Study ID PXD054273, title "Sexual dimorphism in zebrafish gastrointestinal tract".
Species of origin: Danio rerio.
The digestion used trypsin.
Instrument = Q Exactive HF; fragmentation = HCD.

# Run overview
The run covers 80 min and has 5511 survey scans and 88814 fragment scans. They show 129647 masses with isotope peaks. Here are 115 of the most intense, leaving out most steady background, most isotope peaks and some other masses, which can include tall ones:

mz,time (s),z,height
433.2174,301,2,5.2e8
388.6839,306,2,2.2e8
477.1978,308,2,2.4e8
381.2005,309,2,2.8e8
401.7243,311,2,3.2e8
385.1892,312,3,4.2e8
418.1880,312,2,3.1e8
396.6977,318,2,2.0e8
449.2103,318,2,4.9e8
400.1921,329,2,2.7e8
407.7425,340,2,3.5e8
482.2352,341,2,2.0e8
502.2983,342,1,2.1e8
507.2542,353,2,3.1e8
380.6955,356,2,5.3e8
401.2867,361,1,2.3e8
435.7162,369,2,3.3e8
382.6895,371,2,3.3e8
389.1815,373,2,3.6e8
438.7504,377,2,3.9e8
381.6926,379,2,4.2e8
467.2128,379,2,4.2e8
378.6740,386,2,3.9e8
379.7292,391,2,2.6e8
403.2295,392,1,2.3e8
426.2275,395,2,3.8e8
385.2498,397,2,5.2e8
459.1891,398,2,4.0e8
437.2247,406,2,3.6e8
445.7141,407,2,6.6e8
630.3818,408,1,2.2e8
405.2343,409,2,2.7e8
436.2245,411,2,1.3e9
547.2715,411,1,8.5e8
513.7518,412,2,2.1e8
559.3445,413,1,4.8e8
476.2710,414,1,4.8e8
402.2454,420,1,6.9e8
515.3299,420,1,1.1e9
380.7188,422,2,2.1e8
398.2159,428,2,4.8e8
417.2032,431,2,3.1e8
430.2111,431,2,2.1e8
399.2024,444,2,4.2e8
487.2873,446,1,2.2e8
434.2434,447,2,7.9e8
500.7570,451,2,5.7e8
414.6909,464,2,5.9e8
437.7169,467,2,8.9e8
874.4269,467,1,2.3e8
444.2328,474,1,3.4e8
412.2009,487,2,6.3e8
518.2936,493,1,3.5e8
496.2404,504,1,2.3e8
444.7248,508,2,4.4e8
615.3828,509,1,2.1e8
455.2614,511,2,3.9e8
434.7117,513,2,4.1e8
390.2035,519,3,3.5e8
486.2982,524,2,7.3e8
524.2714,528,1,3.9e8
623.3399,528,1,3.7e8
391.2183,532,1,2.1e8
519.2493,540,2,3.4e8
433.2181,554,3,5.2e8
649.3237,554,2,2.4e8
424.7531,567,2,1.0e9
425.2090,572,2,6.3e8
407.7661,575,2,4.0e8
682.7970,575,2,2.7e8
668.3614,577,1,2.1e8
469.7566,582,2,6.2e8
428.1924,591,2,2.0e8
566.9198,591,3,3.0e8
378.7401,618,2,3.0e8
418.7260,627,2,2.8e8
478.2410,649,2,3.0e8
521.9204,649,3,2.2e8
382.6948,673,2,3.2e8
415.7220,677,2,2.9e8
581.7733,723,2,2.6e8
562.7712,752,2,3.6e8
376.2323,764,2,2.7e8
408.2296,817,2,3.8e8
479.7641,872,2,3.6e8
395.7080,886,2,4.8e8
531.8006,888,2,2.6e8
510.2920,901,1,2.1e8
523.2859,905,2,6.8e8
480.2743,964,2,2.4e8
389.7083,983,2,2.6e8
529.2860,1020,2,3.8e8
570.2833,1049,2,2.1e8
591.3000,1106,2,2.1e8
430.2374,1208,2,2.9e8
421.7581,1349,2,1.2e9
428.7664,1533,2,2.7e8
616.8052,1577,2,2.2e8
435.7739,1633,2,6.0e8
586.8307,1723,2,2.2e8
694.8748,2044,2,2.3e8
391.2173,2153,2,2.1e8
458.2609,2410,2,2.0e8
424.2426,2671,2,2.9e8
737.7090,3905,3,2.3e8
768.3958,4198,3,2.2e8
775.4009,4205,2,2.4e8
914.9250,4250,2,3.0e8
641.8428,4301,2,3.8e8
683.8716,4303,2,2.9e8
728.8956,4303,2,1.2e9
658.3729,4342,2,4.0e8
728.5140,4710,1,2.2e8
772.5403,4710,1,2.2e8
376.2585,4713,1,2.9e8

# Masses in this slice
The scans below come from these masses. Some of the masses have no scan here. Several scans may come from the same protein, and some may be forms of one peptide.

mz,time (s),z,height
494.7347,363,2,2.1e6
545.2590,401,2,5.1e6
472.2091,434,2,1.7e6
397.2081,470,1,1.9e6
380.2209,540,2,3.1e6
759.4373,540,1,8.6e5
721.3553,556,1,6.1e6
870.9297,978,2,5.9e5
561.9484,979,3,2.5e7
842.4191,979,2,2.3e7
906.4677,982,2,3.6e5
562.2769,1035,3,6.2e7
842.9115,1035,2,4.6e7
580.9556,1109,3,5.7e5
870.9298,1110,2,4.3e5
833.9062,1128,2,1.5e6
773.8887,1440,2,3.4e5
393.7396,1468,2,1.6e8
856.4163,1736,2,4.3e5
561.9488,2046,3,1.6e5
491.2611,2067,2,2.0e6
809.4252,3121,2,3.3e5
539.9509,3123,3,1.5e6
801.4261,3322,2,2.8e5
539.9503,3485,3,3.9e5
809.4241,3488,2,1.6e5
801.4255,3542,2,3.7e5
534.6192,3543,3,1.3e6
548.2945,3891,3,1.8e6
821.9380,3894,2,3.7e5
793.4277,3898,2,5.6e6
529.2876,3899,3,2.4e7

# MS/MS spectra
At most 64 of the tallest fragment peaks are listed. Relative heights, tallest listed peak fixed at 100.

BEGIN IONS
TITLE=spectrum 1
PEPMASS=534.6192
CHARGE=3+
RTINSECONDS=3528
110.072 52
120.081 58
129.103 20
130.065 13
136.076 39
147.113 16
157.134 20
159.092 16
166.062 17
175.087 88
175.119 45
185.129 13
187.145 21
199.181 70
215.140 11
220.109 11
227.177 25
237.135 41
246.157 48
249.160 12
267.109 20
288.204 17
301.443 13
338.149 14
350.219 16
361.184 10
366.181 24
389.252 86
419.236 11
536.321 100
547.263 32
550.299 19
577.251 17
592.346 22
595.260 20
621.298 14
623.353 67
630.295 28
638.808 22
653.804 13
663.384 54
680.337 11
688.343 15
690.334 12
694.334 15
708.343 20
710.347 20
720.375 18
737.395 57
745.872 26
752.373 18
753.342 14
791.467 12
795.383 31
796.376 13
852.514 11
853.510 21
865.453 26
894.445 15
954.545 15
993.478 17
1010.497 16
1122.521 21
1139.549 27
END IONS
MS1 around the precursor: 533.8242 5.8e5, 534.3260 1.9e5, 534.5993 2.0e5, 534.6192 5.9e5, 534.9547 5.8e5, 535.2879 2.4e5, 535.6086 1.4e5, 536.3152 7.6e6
Peak identities: 175.12 y1 +R, 288.20 y2 +I, 389.25 y3 +T, 536.32 y4 +F, 623.35 y5 +S, 737.40 y6 +N, 1139.55 y9 +EAW(ox), 638.81 y10++ +H, 688.34 y11++ +V, 227.18 b2 +II, 592.35 b5 +VHE, 663.38 b6 +A, 865.45 b7 +W(ox), 720.38 y6-NH3, 993.48 y8-NH3, 1122.52 y9-NH3, 630.30 y10-NH3++, 199.18 a2, 187.15 int(TI-CO), 215.14 int(TI), 237.14 int(VH), 267.11 int(HE), 338.15 int(HEA), 350.22 int(IVH), 110.07 H immonium, 120.08 F immonium, 159.09 W immonium
Candidates:
  IIVHEAW(ox)NSFTIR 90%

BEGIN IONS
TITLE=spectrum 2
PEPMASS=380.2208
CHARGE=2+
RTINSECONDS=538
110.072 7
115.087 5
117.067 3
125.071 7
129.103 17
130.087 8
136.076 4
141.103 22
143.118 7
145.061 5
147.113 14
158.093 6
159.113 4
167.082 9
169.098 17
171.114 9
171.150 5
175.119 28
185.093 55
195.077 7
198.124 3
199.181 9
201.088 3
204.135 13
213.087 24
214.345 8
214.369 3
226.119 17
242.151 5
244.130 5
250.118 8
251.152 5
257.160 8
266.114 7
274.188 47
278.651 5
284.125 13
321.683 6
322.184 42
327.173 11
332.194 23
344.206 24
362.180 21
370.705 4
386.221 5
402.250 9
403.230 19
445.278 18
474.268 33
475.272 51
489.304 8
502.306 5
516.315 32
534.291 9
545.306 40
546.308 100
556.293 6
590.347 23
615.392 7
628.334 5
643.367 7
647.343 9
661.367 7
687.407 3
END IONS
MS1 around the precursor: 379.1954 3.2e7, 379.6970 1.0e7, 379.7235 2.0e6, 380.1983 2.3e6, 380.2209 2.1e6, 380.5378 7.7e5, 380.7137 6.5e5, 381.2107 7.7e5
Peak identities: 147.11 y1 +K, 204.14 y2 +G, 332.19 y4 +GA, 445.28 y5 +I, 516.32 y6 +A, 145.06 b2 +GS, 244.13 b3 +V, 129.10 y1-H2O, 130.09 y1-NH3, 257.16 y3-H2O, 226.12 b3-H2O, 117.07 a2
Candidates:
  GSVAIGAGK 99%

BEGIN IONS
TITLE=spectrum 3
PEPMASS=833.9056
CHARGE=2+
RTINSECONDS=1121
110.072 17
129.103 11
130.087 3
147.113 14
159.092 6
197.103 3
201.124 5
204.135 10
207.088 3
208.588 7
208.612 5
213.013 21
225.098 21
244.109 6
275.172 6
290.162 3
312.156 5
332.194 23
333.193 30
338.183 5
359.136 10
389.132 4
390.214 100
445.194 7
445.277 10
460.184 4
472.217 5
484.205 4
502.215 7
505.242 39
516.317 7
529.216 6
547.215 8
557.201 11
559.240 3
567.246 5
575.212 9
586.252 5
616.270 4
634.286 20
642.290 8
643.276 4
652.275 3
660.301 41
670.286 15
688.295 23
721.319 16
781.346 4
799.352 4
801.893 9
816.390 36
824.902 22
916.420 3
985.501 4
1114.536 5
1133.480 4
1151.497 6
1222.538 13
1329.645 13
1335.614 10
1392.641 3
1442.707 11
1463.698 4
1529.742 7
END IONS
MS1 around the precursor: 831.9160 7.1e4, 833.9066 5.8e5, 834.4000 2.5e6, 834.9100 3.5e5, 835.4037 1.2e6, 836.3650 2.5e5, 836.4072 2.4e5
Compared with scan 2, this peptide measures about 907.37 Da heavier. Shared peaks include scan 2's y1, y2, y4, y5 and y6. Shifted by that mass: that scan's b3 to 1151.50 (b11 here).
Peak identities: 147.11 y1 +K, 204.14 y2 +G, 275.17 y3 +A, 332.19 y4 +G, 445.28 y5 +I, 516.32 y6 +A, 985.50 y11, 1114.54 y12 +E, 1329.65 y14 +SQ, 1442.71 y15 +L, 1529.74 y16 +S, 225.10 b2 +HS, 338.18 b3 +L, 1151.50 b11, 1222.54 b12 +A, 1335.61 b13 +I, 1392.64 b14 +G, 1463.70 b15 +A, 129.10 y1-H2O, 130.09 y1-NH3, 207.09 b2-H2O, 1133.48 b11-H2O, 567.25 b11-H2O++, 197.10 a2, 824.90 parent-H2O++, 110.07 H immonium
Candidates:
  HSLSQEEN(-nh3)GSVAIGAGK 70%

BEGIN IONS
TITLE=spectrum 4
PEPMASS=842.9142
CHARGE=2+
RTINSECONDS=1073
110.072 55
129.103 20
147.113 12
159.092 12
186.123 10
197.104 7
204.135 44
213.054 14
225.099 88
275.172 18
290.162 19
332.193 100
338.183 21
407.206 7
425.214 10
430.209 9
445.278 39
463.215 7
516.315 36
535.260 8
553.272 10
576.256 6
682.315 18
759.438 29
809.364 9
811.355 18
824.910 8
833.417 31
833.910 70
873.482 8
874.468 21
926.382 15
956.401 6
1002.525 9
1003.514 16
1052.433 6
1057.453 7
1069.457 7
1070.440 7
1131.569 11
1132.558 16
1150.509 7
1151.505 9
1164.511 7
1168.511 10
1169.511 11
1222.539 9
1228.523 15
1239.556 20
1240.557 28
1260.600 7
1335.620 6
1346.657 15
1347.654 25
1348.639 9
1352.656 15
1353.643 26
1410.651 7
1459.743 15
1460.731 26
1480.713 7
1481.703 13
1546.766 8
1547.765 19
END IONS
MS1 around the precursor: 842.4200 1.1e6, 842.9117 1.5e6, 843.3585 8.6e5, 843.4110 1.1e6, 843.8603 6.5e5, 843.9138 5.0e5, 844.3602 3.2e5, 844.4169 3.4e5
Compared with scan 2, this peptide measures about 925.39 Da heavier. Shared peaks include scan 2's y1, y2, y4, y5 and y6. Shifted by that mass: that scan's b2 to 1070.44 (b10 here), b3 to 1169.51 (b11 here).
Peak identities: 147.11 y1 +K, 204.14 y2 +G, 275.17 y3 +A, 332.19 y4 +G, 445.28 y5 +I, 516.32 y6 +A, 759.44 y9 +GSV, 874.47 y10 +N(deam), 1003.51 y11 +E, 1132.56 y12 +E, 1260.60 y13 +Q, 1347.65 y14 +S, 1460.73 y15 +L, 1547.77 y16 +S, 225.10 b2 +HS, 338.18 b3 +L, 425.21 b4 +S, 553.27 b5 +Q, 682.32 b6 +E, 811.36 b7 +E, 926.38 b8 +N(deam), 1070.44 b10 +GS, 1169.51 b11 +V, 1240.56 b12 +A, 1353.64 b13 +I, 1410.65 b14 +G, 1481.70 b15 +A, 129.10 y1-H2O, 186.12 y2-H2O, 407.21 b4-H2O, 535.26 b5-H2O, 1052.43 b10-H2O, 1151.51 b11-H2O, 576.26 b11-H2O++, 1222.54 b12-H2O, 1335.62 b13-H2O, 197.10 a2, 833.91 parent-H2O++, 110.07 H immonium
Candidates:
  HSLSQEEN(deam)GSVAIGAGK 99%

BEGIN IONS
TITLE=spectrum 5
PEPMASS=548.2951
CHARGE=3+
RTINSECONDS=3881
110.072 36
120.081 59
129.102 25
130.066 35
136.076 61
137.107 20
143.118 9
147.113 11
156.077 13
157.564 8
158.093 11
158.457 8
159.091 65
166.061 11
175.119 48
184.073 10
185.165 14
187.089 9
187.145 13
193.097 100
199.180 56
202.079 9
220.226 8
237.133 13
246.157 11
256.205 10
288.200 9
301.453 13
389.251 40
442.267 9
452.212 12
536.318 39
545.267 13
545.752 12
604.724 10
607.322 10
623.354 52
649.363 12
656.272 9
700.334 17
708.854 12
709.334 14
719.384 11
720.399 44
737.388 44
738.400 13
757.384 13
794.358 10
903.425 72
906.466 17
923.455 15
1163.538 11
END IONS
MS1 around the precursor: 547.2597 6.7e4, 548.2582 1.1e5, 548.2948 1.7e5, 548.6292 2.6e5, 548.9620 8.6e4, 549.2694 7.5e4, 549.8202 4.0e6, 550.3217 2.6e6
Peak identities: 175.12 y1 +R, 288.20 y2 +I, 389.25 y3 +T, 536.32 y4 +F, 623.35 y5 +S, 737.39 y6 +N, 708.85 y11++, 649.36 b5, 720.40 b6 +A, 906.47 b7 +W, 158.09 y1-NH3, 719.38 y6-H2O, 700.33 y11-NH3++, 545.27 b9-H2O++, 199.18 a2, 110.07 H immonium, 120.08 F immonium, 159.09 W immonium
Candidates:
  IIVH(cam)EAWNSFTIR 50%
  IIVHE(cam)AWNSFTIR 25%
Positional isomers that this scan does not fully resolve.

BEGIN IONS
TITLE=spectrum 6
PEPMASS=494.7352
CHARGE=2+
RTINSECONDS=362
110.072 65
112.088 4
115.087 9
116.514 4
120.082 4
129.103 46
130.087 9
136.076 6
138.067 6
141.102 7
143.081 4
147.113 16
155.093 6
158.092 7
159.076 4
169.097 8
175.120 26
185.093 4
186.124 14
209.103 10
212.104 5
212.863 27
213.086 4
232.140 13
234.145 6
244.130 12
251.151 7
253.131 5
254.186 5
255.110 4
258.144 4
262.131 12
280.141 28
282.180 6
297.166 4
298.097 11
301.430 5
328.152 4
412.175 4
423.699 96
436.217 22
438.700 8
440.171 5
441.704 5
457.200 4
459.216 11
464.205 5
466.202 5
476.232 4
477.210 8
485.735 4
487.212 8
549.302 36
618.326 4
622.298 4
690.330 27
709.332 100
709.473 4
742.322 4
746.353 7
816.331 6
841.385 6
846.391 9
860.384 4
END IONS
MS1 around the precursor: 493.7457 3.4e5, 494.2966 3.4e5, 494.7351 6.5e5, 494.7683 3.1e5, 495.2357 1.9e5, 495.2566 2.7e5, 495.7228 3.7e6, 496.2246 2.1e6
Peak identities: 175.12 y1 +R, 436.22 y4 +SSS, 549.30 y5 +I, 709.33 y6 +C(cam), 846.39 y7 +H, 423.70 y7++, 459.22 y8++ +A, 143.08 b2 +AA, 280.14 b3 +H, 440.17 b4 +C(cam), 158.09 y1-NH3, 262.13 b3-H2O, 115.09 a2, 412.18 a4, 485.74 parent-H2O++, 209.10 int(AH), 298.10 int(HC(cam)), 110.07 H immonium, 112.09 R-NH3 immonium
Candidates:
  AAHC(cam)ISSSR 99%

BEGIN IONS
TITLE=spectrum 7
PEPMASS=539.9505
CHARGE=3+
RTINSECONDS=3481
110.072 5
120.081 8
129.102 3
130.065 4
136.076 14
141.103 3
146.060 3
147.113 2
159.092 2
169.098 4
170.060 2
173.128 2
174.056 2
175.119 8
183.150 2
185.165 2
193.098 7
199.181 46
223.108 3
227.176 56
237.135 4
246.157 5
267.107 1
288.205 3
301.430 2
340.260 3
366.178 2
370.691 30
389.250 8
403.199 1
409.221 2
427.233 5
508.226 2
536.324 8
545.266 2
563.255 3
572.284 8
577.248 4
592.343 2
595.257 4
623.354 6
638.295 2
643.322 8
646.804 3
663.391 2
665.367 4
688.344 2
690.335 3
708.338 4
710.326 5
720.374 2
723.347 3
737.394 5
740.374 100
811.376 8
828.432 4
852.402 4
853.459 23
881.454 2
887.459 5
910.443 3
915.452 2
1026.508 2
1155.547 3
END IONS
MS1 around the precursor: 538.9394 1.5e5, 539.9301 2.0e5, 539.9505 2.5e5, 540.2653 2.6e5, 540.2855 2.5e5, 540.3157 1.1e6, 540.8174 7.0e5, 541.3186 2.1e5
Against scan 1, this peptide measures about 15.99 Da heavier. Recurring here: scan 1's b5, b6, y1, y2, y3, y4, y5 and y6. Moved by the same mass, divided by the ion's charge: scan 1's b7 to 881.45, y9 to 1155.55, y10++ to 646.80.
Peak identities: 175.12 y1 +R, 288.21 y2 +I, 389.25 y3 +T, 536.32 y4 +F, 623.35 y5 +S, 737.39 y6 +N, 1026.51 y8 +AW(diox), 1155.55 y9 +E, 646.80 y10++ +H, 227.18 b2 +II, 592.34 b5 +VHE, 663.39 b6 +A, 881.45 b7 +W(diox), 720.37 y6-NH3, 638.30 y10-NH3++, 199.18 a2, 853.46 a7, 366.18 int(VHE), 110.07 H immonium, 120.08 F immonium, 159.09 W immonium
Candidates:
  IIVHEAW(diox)NSFTIR 90%

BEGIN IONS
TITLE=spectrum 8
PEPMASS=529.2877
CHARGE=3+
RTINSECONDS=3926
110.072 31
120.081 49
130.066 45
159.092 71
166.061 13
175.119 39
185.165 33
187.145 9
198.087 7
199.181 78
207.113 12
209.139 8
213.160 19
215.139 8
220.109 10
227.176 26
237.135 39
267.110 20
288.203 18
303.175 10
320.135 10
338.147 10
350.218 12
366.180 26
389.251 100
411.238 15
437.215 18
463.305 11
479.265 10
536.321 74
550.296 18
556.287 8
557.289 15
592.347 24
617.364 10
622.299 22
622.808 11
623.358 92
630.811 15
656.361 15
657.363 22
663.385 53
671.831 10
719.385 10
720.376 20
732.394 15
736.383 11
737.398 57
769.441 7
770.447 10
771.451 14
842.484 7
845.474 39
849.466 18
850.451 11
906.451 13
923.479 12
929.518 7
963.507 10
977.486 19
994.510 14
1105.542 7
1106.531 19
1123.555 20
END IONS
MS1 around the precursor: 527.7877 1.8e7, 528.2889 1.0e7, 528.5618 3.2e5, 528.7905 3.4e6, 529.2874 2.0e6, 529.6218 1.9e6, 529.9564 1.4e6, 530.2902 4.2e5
Relative to scan 1, the neutral mass is about 15.99 Da lighter. Shared peaks include scan 1's b5, b6, y1, y2, y3, y4, y5 and y6. Moved by the same mass, divided by the ion's charge: that scan's b7 to 849.47, y9 to 1123.56, y10++ to 630.81.
Peak identities: 175.12 y1 +R, 288.20 y2 +I, 389.25 y3 +T, 536.32 y4 +F, 623.36 y5 +S, 737.40 y6 +N, 923.48 y7 +W, 994.51 y8 +A, 1123.56 y9 +E, 630.81 y10++ +H, 227.18 b2 +II, 463.31 b4 +VH, 592.35 b5 +E, 663.39 b6 +A, 849.47 b7 +W, 963.51 b8 +N, 303.18 y5-H2O++, 719.39 y6-H2O, 720.38 y6-NH3, 906.45 y7-NH3, 977.49 y8-NH3, 1105.54 y9-H2O, 1106.53 y9-NH3, 622.30 y10-NH3++, 671.83 y11-NH3++, 199.18 a2, 185.17 int(IV-CO), 187.15 int(TI-CO), 209.14 int(VH-CO), 213.16 int(IV), 215.14 int(TI), 237.14 int(VH), 267.11 int(HE), 320.14 int(HEA-H2O), 338.15 int(HEA), 350.22 int(IVH), 366.18 int(VHE), 437.22 int(VHEA), 479.27 int(IVHE), 110.07 H immonium, 120.08 F immonium, 159.09 W immonium
Candidates:
  IIVHEAWNSFTIR 99%

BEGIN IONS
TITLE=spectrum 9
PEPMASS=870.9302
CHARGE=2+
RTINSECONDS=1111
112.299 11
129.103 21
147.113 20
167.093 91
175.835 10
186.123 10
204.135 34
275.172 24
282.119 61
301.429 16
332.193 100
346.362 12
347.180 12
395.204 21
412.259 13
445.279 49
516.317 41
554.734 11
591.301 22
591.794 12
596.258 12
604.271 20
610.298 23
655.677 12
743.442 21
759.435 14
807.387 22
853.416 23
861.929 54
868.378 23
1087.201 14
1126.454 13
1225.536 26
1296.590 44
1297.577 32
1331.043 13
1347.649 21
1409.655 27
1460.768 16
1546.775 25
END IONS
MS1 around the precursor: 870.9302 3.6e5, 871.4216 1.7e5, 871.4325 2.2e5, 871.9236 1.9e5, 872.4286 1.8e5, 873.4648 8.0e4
Compared with scan 4, this peptide measures about 56.03 Da heavier. Recurring here: scan 4's y1, y2, y3, y4, y5, y6 and y9. Moved by the same mass: that scan's b11 to 1225.54, b12 to 1296.59, b13 to 1409.66.
Peak identities: 147.11 y1 +K, 204.14 y2 +G, 275.17 y3 +A, 332.19 y4 +G, 445.28 y5 +I, 516.32 y6 +A, 759.44 y9 +GSV, 1546.78 y16, 282.12 b2 +H(cam)S, 395.20 b3 +L, 610.30 b5 +SQ, 868.38 b7 +EE, 1225.54 b11, 1296.59 b12 +A, 1409.66 b13 +I, 129.10 y1-H2O, 186.12 y2-H2O, 554.73 b10-H2O++, 604.27 b11-H2O++, 167.09 a1, 861.93 parent-H2O++
Candidates:
  H(cam)SLSQEENGSVAIGAGK 85%

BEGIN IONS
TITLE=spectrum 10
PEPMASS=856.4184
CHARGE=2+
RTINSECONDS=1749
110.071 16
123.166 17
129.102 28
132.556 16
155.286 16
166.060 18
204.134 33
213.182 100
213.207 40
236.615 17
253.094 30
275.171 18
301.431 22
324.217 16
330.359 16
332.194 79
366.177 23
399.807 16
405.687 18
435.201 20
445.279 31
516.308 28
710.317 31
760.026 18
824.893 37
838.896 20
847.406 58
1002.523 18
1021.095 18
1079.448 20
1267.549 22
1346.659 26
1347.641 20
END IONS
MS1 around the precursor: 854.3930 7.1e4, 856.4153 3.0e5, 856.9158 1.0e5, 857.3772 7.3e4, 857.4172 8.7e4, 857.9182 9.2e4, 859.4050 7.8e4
Against scan 9, this peptide measures about 29.02 Da lighter. Recurring here: scan 9's y2, y3, y4, y5 and y6. Moved by the same mass: that scan's b2 to 253.09, b3 to 366.18, b12 to 1267.55.
Peak identities: 204.13 y2 +GK, 275.17 y3 +A, 332.19 y4 +G, 445.28 y5 +I, 516.31 y6 +A, 1002.52 y11, 1346.66 y14 +SQE, 166.06 b1 +(fo)-H, 253.09 b2 +S, 366.18 b3 +L, 710.32 b6 +SQE, 1267.55 b12, 129.10 y1-H2O, 435.20 b4-H2O, 1079.45 b10-H2O, 847.41 parent-H2O++, 110.07 H immonium
Candidates:
  (fo)-HSLSQEENGSVAIGAGK 75%
  HS(fo)LSQEENGSVAIGAGK 10%
Positional isomers that this scan does not fully resolve.

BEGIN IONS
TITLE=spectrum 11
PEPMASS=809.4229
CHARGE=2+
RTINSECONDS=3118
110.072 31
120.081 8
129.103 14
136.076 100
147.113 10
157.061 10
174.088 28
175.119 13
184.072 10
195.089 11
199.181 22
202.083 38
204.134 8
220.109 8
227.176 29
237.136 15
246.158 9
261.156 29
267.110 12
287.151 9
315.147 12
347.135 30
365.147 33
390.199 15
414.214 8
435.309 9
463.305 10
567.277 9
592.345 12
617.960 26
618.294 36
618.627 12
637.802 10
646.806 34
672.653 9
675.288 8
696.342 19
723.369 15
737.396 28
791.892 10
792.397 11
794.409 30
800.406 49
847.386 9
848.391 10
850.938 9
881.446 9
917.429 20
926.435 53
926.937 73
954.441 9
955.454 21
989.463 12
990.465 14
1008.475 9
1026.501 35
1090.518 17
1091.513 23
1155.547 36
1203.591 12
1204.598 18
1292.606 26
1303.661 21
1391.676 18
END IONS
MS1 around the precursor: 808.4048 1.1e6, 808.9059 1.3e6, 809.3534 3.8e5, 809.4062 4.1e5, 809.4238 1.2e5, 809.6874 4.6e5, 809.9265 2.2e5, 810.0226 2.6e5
Same neutral mass as scan 7, at another charge, but 6 min earlier. Recurring here: that scan's b2, b5, b7, y1, y6, y8, y9 and y10++.
Peak identities: 175.12 y1 +R, 737.40 y6, 1026.50 y8 +AW(diox), 1155.55 y9 +E, 1292.61 y10 +H, 646.81 y10++, 1391.68 y11 +V, 696.34 y11++, 227.18 b2 +II, 463.31 b4 +VH, 592.35 b5 +E, 881.45 b7 +AW(diox), 637.80 y10-H2O++, 199.18 a2, 435.31 a4, 110.07 H immonium, 120.08 F immonium
Candidates:
  IIVHEAW(diox)NSFTIR 90%

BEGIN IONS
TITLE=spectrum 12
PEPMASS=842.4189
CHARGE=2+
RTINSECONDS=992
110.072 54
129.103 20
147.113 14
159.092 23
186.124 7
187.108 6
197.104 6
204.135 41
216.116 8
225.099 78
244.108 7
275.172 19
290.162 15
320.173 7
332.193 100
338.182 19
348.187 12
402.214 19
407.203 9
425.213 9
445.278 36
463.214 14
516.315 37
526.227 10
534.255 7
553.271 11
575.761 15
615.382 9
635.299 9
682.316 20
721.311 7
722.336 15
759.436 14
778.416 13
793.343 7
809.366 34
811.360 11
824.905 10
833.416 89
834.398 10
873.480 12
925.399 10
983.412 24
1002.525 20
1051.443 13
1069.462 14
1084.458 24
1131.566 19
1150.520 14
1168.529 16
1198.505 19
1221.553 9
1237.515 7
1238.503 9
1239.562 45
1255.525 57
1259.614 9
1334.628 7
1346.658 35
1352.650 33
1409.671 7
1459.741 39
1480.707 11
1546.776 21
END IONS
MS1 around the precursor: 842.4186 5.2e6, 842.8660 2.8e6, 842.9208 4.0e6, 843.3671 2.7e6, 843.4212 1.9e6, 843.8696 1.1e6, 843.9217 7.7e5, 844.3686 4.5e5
Compared with scan 9, the neutral mass is about 57.02 Da lighter. The peaks in common include scan 9's y1, y2, y3, y4, y5, y6, y9 and y16. Moved by the same mass: scan 9's b2 to 225.10, b3 to 338.18, b5 to 553.27, b7 to 811.36, b11 to 1168.53.
Peak identities: 147.11 y1 +K, 204.14 y2 +G, 275.17 y3 +A, 332.19 y4 +G, 445.28 y5 +I, 516.32 y6 +A, 615.38 y7 +V, 759.44 y9 +GS, 873.48 y10 +N, 1002.53 y11 +E, 1131.57 y12 +E, 1259.61 y13 +Q, 1346.66 y14 +S, 1459.74 y15 +L, 1546.78 y16 +S, 225.10 b2 +HS, 338.18 b3 +L, 425.21 b4 +S, 553.27 b5 +Q, 682.32 b6 +E, 811.36 b7 +E, 925.40 b8 +N, 1069.46 b10 +GS, 1168.53 b11 +V, 1239.56 b12 +A, 1352.65 b13 +I, 1409.67 b14 +G, 1480.71 b15 +A, 129.10 y1-H2O, 186.12 y2-H2O, 187.11 y2-NH3, 320.17 b3-H2O, 407.20 b4-H2O, 793.34 b7-H2O, 1051.44 b10-H2O, 526.23 b10-H2O++, 1150.52 b11-H2O, 575.76 b11-H2O++, 1221.55 b12-H2O, 1334.63 b13-H2O, 197.10 a2, 833.42 parent-H2O++, 110.07 H immonium
Candidates:
  HSLSQEENGSVAIGAGK 99%

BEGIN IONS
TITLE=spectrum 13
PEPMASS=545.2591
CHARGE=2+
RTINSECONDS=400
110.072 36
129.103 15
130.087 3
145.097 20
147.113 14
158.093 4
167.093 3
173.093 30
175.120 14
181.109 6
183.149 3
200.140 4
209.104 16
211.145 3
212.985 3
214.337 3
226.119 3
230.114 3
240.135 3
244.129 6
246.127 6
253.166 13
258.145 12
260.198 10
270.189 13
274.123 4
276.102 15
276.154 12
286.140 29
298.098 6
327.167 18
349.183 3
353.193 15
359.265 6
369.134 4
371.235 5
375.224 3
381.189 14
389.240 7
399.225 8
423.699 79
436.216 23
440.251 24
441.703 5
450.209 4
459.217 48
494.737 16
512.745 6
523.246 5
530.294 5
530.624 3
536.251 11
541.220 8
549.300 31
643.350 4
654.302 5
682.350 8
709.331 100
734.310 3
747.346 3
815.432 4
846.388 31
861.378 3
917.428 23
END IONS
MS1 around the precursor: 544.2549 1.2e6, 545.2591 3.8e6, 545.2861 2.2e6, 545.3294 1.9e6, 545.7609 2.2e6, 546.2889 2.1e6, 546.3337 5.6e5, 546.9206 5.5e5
Against scan 6, the neutral mass is about 101.05 Da heavier. Shared peaks include that scan's y1, y4, y5, y6, y7, y7++ and y8++. Moved by the same mass: scan 6's b2 to 244.13 (b3 here), b3 to 381.19 (b4 here), b4 to 541.22 (b5 here).
Peak identities: 175.12 y1 +R, 349.18 y3 +SS, 436.22 y4 +S, 549.30 y5 +I, 709.33 y6 +C(cam), 846.39 y7 +H, 423.70 y7++, 917.43 y8 +A, 459.22 y8++, 494.74 y9++ +A, 173.09 b2 +TA, 244.13 b3 +A, 381.19 b4 +H, 541.22 b5 +C(cam), 654.30 b6 +I, 158.09 y1-NH3, 450.21 y8-H2O++, 226.12 b3-H2O, 145.10 a2, 353.19 a4, 536.25 parent-H2O++, 181.11 int(AH-CO), 209.10 int(AH), 246.13 int(C(cam)I-CO), 274.12 int(C(cam)I), 298.10 int(HC(cam)), 369.13 int(AHC(cam)), 110.07 H immonium
Candidates:
  TAAHC(cam)ISSSR 99%

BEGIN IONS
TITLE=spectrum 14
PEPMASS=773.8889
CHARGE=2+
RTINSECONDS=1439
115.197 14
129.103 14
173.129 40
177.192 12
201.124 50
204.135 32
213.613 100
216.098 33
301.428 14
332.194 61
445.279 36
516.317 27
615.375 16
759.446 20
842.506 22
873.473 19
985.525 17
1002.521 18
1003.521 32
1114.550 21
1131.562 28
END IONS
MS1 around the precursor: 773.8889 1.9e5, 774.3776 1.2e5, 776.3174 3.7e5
Compared with scan 12, the neutral mass is about 137.06 Da lighter. Recurring here: scan 12's y4, y5, y6, y7, y9, y10, y11 and y12. Shifted by that mass: that scan's b3 to 201.12 (b2 here).
Peak identities: 204.14 y2 +GK, 332.19 y4 +GA, 445.28 y5 +I, 516.32 y6 +A, 615.38 y7 +V, 759.45 y9 +GS, 873.47 y10 +N, 1002.52 y11 +E, 1131.56 y12 +E, 201.12 b2 +SL, 129.10 y1-H2O, 1114.55 y12-NH3, 173.13 a2, 216.10 int(SQ)
Candidates:
  SLSQEENGSVAIGAGK 99%

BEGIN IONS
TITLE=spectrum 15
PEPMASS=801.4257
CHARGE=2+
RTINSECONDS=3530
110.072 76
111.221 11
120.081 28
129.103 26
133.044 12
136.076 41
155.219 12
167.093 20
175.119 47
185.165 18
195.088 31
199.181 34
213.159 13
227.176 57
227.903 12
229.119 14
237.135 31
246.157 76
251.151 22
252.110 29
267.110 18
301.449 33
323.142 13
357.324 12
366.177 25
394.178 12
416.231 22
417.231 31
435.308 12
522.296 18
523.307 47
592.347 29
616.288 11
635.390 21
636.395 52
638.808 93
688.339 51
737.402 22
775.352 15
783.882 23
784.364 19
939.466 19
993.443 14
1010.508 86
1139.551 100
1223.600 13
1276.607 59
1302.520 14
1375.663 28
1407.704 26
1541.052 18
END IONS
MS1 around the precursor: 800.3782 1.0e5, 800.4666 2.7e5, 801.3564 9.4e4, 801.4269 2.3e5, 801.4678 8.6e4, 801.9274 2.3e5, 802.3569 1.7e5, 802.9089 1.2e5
The same neutral mass as scan 1, at another charge and at about the same time. Recurring here: that scan's b2, b5, y1, y6, y9, y10++ and y11++.
Peak identities: 175.12 y1 +R, 737.40 y6, 939.47 y7 +W(ox), 1010.51 y8 +A, 1139.55 y9 +E, 1276.61 y10 +H, 638.81 y10++, 1375.66 y11 +V, 688.34 y11++, 227.18 b2 +II, 592.35 b5 +VHE, 199.18 a2, 185.17 int(IV-CO), 213.16 int(IV), 237.14 int(VH), 267.11 int(HE), 366.18 int(VHE), 110.07 H immonium, 120.08 F immonium
Candidates:
  IIVHEAW(ox)NSFTIR 90%

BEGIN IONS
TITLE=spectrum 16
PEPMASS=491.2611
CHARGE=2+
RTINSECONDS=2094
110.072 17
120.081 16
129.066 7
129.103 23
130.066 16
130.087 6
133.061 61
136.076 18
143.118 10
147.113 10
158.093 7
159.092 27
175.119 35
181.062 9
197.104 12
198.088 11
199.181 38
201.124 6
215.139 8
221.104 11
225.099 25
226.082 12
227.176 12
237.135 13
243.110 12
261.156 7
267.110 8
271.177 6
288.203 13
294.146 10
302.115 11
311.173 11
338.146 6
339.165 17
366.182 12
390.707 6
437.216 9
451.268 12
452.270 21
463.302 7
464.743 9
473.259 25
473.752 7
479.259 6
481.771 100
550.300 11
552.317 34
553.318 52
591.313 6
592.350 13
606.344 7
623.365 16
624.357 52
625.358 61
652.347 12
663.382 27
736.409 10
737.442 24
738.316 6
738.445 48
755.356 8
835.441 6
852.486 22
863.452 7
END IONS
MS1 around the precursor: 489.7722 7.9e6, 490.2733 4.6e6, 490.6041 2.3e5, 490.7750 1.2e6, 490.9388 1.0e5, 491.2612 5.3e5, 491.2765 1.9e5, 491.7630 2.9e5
Relative to scan 8, this peptide measures about 604.33 Da lighter. Shared peaks include that scan's b2, b4, b5 and b6. Moved by the same mass: scan 8's y6 to 133.06 (y1 here).
Peak identities: 133.06 y1 +N, 755.36 y6, 227.18 b2 +II, 463.30 b4 +VH, 592.35 b5 +E, 663.38 b6 +A, 302.12 y2-NH3, 738.32 y6-NH3, 199.18 a2, 110.07 H immonium, 159.09 W immonium
Candidates:
  IIVHEAWN 95%

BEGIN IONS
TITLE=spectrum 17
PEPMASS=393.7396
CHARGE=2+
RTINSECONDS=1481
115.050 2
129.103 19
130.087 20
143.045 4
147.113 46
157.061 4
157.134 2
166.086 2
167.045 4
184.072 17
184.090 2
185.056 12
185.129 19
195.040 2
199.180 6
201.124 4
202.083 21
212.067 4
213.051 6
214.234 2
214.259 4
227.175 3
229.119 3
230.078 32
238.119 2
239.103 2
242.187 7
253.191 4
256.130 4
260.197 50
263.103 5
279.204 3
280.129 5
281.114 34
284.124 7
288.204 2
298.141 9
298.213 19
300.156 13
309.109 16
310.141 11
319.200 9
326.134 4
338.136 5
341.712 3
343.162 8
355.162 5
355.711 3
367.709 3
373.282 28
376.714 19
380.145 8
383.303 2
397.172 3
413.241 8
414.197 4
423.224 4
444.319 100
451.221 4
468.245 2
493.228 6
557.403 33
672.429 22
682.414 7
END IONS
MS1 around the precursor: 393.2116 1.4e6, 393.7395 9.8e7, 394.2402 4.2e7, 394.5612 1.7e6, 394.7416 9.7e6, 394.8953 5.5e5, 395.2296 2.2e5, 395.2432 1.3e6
Peak identities: 147.11 y1 +K, 260.20 y2 +I, 373.28 y3 +L, 444.32 y4 +A, 557.40 y5 +I, 279.20 y5++, 672.43 y6 +D, 230.08 b2 +ND, 343.16 b3 +I, 414.20 b4 +A, 129.10 y1-H2O, 130.09 y1-NH3, 242.19 y2-H2O, 212.07 b2-H2O, 213.05 b2-NH3, 326.13 b3-NH3, 397.17 b4-NH3, 202.08 a2, 157.13 int(IA-CO), 185.13 int(IA), 199.18 int(LI-CO), 201.12 int(DI-CO), 227.18 int(LI), 229.12 int(DI), 298.21 int(IAL), 300.16 int(DIA), 413.24 int(DIAL)
Candidates:
  NDIALIK 75%
  NDIALLK 20%
The I/L forms fit the peaks equally well.

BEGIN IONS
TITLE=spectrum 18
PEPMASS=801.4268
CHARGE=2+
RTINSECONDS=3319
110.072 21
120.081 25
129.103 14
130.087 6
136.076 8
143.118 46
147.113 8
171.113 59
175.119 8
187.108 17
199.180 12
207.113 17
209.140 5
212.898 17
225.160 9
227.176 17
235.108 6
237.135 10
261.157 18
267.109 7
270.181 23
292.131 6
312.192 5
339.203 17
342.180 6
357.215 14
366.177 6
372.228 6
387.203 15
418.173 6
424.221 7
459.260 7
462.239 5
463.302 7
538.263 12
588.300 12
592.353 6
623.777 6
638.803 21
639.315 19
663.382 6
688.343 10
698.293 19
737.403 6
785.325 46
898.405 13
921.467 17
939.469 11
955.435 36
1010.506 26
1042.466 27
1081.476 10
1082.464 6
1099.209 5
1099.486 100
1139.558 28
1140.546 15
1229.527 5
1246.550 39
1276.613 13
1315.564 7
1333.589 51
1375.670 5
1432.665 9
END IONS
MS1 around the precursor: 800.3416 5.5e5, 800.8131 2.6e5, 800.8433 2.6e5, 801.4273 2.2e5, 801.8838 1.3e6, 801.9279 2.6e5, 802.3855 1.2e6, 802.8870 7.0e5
The same precursor as scan 15, but 4 min earlier. Recurring here: scan 15's y6, y7, y8, y9, y10, y10++, y11 and y11++.
Peak identities: 175.12 y1 +R, 737.40 y6, 939.47 y7 +W(ox), 1010.51 y8 +A, 1139.56 y9 +E, 1276.61 y10 +H, 638.80 y10++, 1375.67 y11 +V, 688.34 y11++, 227.18 b2 +II, 463.30 b4 +VH, 592.35 b5 +E, 663.38 b6 +A, 372.23 y3-NH3, 921.47 y7-H2O, 424.22 b7-H2O++, 199.18 a2, 366.18 int(VHE), 110.07 H immonium, 120.08 F immonium
Candidates:
  IIVHEAW(ox)NSFTIR 90%

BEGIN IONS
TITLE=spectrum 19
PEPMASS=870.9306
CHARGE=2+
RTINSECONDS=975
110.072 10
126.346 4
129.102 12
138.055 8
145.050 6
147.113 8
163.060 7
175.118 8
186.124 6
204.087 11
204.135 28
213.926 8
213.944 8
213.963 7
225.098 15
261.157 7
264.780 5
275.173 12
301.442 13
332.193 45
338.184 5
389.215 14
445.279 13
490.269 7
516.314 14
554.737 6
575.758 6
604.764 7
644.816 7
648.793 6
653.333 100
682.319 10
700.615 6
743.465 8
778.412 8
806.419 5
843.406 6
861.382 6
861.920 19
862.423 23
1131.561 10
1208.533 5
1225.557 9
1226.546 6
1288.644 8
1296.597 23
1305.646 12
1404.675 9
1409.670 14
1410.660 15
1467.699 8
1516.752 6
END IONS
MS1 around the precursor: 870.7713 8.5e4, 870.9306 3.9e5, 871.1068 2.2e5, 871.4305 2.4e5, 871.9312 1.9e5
The same precursor as scan 9, but 2 min earlier. A modification may sit on another residue here, which would move the fragments between the two sites. Recurring here: scan 9's b12, b13, y1, y2, y3, y4, y5 and y6.
Peak identities: 147.11 y1 +K, 204.14 y2 +G, 275.17 y3 +A, 332.19 y4 +G, 445.28 y5 +I, 516.31 y6 +A, 1516.75 y15, 225.10 b2 +HS, 338.18 b3 +L, 682.32 b6 +SQE, 1225.56 b11, 1296.60 b12 +A, 648.79 b12++, 1409.67 b13 +I, 129.10 y1-H2O, 186.12 y2-H2O, 554.74 b10-H2O++, 1208.53 b11-NH3, 604.76 b11-NH3++, 861.92 parent-H2O++, 862.42 parent-NH3++, 110.07 H immonium
Candidates:
  HSLSQEE(cam)NGSVAIGAGK 65%

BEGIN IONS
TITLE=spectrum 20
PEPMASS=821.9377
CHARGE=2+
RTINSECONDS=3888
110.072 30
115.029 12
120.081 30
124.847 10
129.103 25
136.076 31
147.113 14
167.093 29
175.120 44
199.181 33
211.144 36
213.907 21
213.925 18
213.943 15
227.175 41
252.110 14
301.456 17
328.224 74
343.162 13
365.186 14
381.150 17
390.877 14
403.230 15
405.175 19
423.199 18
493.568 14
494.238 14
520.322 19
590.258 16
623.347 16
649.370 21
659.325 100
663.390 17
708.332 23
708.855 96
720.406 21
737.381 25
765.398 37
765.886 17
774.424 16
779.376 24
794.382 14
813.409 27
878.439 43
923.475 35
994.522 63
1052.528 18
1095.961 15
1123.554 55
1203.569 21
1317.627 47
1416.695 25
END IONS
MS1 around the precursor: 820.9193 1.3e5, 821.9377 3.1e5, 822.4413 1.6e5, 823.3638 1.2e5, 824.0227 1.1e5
Relative to scan 8, this peptide measures about 57.02 Da heavier. The peaks in common include scan 8's b2, y1, y5, y6, y7, y8 and y9. Shifted by that mass, divided by the ion's charge: that scan's b4 to 520.32, b5 to 649.37, b6 to 720.41, y10++ to 659.33.
Peak identities: 175.12 y1 +R, 623.35 y5, 737.38 y6 +N, 923.48 y7 +W, 994.52 y8 +A, 1123.55 y9 +E, 1317.63 y10 +H(cam), 659.33 y10++, 1416.70 y11 +V, 708.86 y11++, 765.40 y12++ +I, 227.18 b2 +II, 520.32 b4 +VH(cam), 649.37 b5 +E, 720.41 b6 +A, 199.18 a2, 813.41 parent-NH3++, 423.20 int(VH(cam)E), 494.24 int(VH(cam)EA), 110.07 H immonium, 120.08 F immonium
Candidates:
  IIVH(cam)EAWNSFTIR 90%

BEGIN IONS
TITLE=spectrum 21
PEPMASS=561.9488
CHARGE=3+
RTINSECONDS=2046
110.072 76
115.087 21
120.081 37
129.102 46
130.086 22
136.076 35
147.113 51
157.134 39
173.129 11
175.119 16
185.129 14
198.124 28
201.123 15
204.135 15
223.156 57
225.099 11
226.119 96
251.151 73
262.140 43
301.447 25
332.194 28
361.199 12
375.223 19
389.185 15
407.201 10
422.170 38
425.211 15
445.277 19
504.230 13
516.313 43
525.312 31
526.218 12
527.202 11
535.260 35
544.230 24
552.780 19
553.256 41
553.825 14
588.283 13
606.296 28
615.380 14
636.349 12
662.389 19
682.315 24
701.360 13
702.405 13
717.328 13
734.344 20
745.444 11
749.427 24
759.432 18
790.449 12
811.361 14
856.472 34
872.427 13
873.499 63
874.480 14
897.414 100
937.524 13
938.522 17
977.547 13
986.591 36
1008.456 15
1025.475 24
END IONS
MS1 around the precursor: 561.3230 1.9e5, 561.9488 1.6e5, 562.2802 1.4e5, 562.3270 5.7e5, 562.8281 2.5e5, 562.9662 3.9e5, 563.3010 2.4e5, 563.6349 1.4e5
The same neutral mass as scan 12, at another charge, but 18 min later. The peaks in common include scan 12's b7, y1, y2, y4, y5, y6, y7 and y9.
Peak identities: 147.11 y1 +K, 204.14 y2 +G, 332.19 y4 +GA, 445.28 y5 +I, 516.31 y6 +A, 615.38 y7 +V, 702.41 y8 +S, 759.43 y9 +G, 225.10 b2 +HS, 425.21 b4 +LS, 682.32 b6 +QE, 811.36 b7 +E, 129.10 y1-H2O, 130.09 y1-NH3, 407.20 b4-H2O, 535.26 b5-H2O, 526.22 b10-H2O++, 110.07 H immonium
Candidates:
  HSLSQEENGSVAIGAGK 99%

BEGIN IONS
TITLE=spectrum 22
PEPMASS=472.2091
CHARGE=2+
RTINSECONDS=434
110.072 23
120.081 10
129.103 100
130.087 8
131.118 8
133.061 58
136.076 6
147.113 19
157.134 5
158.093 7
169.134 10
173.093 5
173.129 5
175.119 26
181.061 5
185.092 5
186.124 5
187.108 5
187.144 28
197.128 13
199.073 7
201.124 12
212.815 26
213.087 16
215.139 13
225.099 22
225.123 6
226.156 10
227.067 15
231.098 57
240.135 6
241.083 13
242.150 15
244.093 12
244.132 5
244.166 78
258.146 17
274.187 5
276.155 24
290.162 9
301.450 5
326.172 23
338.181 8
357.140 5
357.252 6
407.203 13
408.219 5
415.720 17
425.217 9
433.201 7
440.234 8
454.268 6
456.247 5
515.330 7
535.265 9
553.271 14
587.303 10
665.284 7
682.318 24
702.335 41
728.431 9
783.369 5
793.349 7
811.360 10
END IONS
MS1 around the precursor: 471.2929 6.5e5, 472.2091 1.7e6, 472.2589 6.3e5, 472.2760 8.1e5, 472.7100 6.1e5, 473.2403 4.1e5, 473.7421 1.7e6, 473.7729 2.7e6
Relative to scan 12, the neutral mass is about 740.42 Da lighter. The peaks in common include scan 12's b2, b3, b4, b5, b6 and b7. Shifted by that mass: scan 12's y10 to 133.06 (y1 here).
Peak identities: 133.06 y1 +N, 225.10 b2 +HS, 338.18 b3 +L, 425.22 b4 +S, 553.27 b5 +Q, 682.32 b6 +E, 811.36 b7 +E, 244.09 y2-H2O, 407.20 b4-H2O, 535.27 b5-H2O, 665.28 b6-NH3, 793.35 b7-H2O, 783.37 a7, 110.07 H immonium
Candidates:
  HSLSQEEN 99%

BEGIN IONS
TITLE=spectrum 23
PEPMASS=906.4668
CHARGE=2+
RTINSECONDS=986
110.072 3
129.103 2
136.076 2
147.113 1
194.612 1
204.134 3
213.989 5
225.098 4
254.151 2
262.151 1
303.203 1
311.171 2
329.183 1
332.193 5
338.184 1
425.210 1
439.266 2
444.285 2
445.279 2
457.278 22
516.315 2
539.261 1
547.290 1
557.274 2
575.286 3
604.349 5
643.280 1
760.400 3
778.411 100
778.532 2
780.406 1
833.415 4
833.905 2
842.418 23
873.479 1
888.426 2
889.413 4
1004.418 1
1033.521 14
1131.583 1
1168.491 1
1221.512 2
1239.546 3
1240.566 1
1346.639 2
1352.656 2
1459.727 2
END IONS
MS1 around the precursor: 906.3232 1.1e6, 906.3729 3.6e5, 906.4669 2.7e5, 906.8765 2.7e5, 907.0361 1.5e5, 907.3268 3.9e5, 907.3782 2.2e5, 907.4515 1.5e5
Against scan 9, the neutral mass is about 71.07 Da heavier. Shared peaks include scan 9's y1, y2, y4, y5 and y6.
Peak identities: 147.11 y1 +K, 204.13 y2 +G, 332.19 y4 +GA, 445.28 y5 +I, 516.32 y6 +A, 873.48 y10, 1346.64 y14, 1459.73 y15 +L, 842.42 y17++ +HS, 833.42 b17++, 129.10 y1-H2O, 557.27 y12-H2O++, 833.91 y17-NH3++, 311.17 int(LSQ-H2O), 329.18 int(LSQ), 338.18 int(HSL), 110.07 H immonium
Candidates:
  KHSLSQEENGSVAIGAGK 99%

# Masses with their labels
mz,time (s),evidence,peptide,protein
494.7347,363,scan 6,AAHC(cam)ISSSR,ela2l
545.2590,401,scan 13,TAAHC(cam)ISSSR,ela2l
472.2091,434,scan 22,HSLSQEEN,ela2l
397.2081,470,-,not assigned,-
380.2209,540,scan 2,GSVAIGAGK,ela2l
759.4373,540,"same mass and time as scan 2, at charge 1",GSVAIGAGK,ela2l
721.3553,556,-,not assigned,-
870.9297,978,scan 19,HSLSQEE(cam)NGSVAIGAGK (uncertain),"ela2l, if the peptide is right"
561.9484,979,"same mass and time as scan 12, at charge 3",HSLSQEENGSVAIGAGK,ela2l
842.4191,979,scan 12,HSLSQEENGSVAIGAGK,ela2l
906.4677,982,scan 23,KHSLSQEENGSVAIGAGK,ela2l
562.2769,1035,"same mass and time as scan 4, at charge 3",HSLSQEEN(deam)GSVAIGAGK,ela2l
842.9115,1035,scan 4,HSLSQEEN(deam)GSVAIGAGK,ela2l
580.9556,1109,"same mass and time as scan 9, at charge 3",H(cam)SLSQEENGSVAIGAGK,ela2l
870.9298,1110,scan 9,H(cam)SLSQEENGSVAIGAGK,ela2l
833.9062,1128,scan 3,HSLSQEEN(-nh3)GSVAIGAGK (uncertain),"ela2l, if the peptide is right"
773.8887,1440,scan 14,SLSQEENGSVAIGAGK,ela2l
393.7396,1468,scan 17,NDIALIK (I or L uncertain),ela2l
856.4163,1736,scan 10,(fo)-HSLSQEENGSVAIGAGK (site uncertain),ela2l
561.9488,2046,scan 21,HSLSQEENGSVAIGAGK,ela2l
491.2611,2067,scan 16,IIVHEAWN,ela2l
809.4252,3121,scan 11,IIVHEAW(diox)NSFTIR,ela2l
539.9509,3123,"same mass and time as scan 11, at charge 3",IIVHEAW(diox)NSFTIR,ela2l
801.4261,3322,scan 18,IIVHEAW(ox)NSFTIR,ela2l
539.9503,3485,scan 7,IIVHEAW(diox)NSFTIR,ela2l
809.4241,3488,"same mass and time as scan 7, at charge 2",IIVHEAW(diox)NSFTIR,ela2l
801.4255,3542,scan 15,IIVHEAW(ox)NSFTIR,ela2l
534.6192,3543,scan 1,IIVHEAW(ox)NSFTIR,ela2l
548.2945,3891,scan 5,IIVH(cam)EAWNSFTIR (only a guess),"ela2l, if the peptide is right"
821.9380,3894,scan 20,IIVH(cam)EAWNSFTIR,ela2l
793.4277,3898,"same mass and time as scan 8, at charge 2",IIVHEAWNSFTIR,ela2l
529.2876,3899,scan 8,IIVHEAWNSFTIR,ela2l

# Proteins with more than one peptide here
- Scans 1, 2, 4, 6, 7, 8, 9, 10, 11, 12, 13, 14, 15, 16, 17, 18, 20, 21, 22 and 23: 10 peptides of pancreatic elastase II (ela2l, Q7SZ51). These scans cover residues 70-79 and 87-124 of its 267 residues. Scans 3, 5 and 19 may belong here too.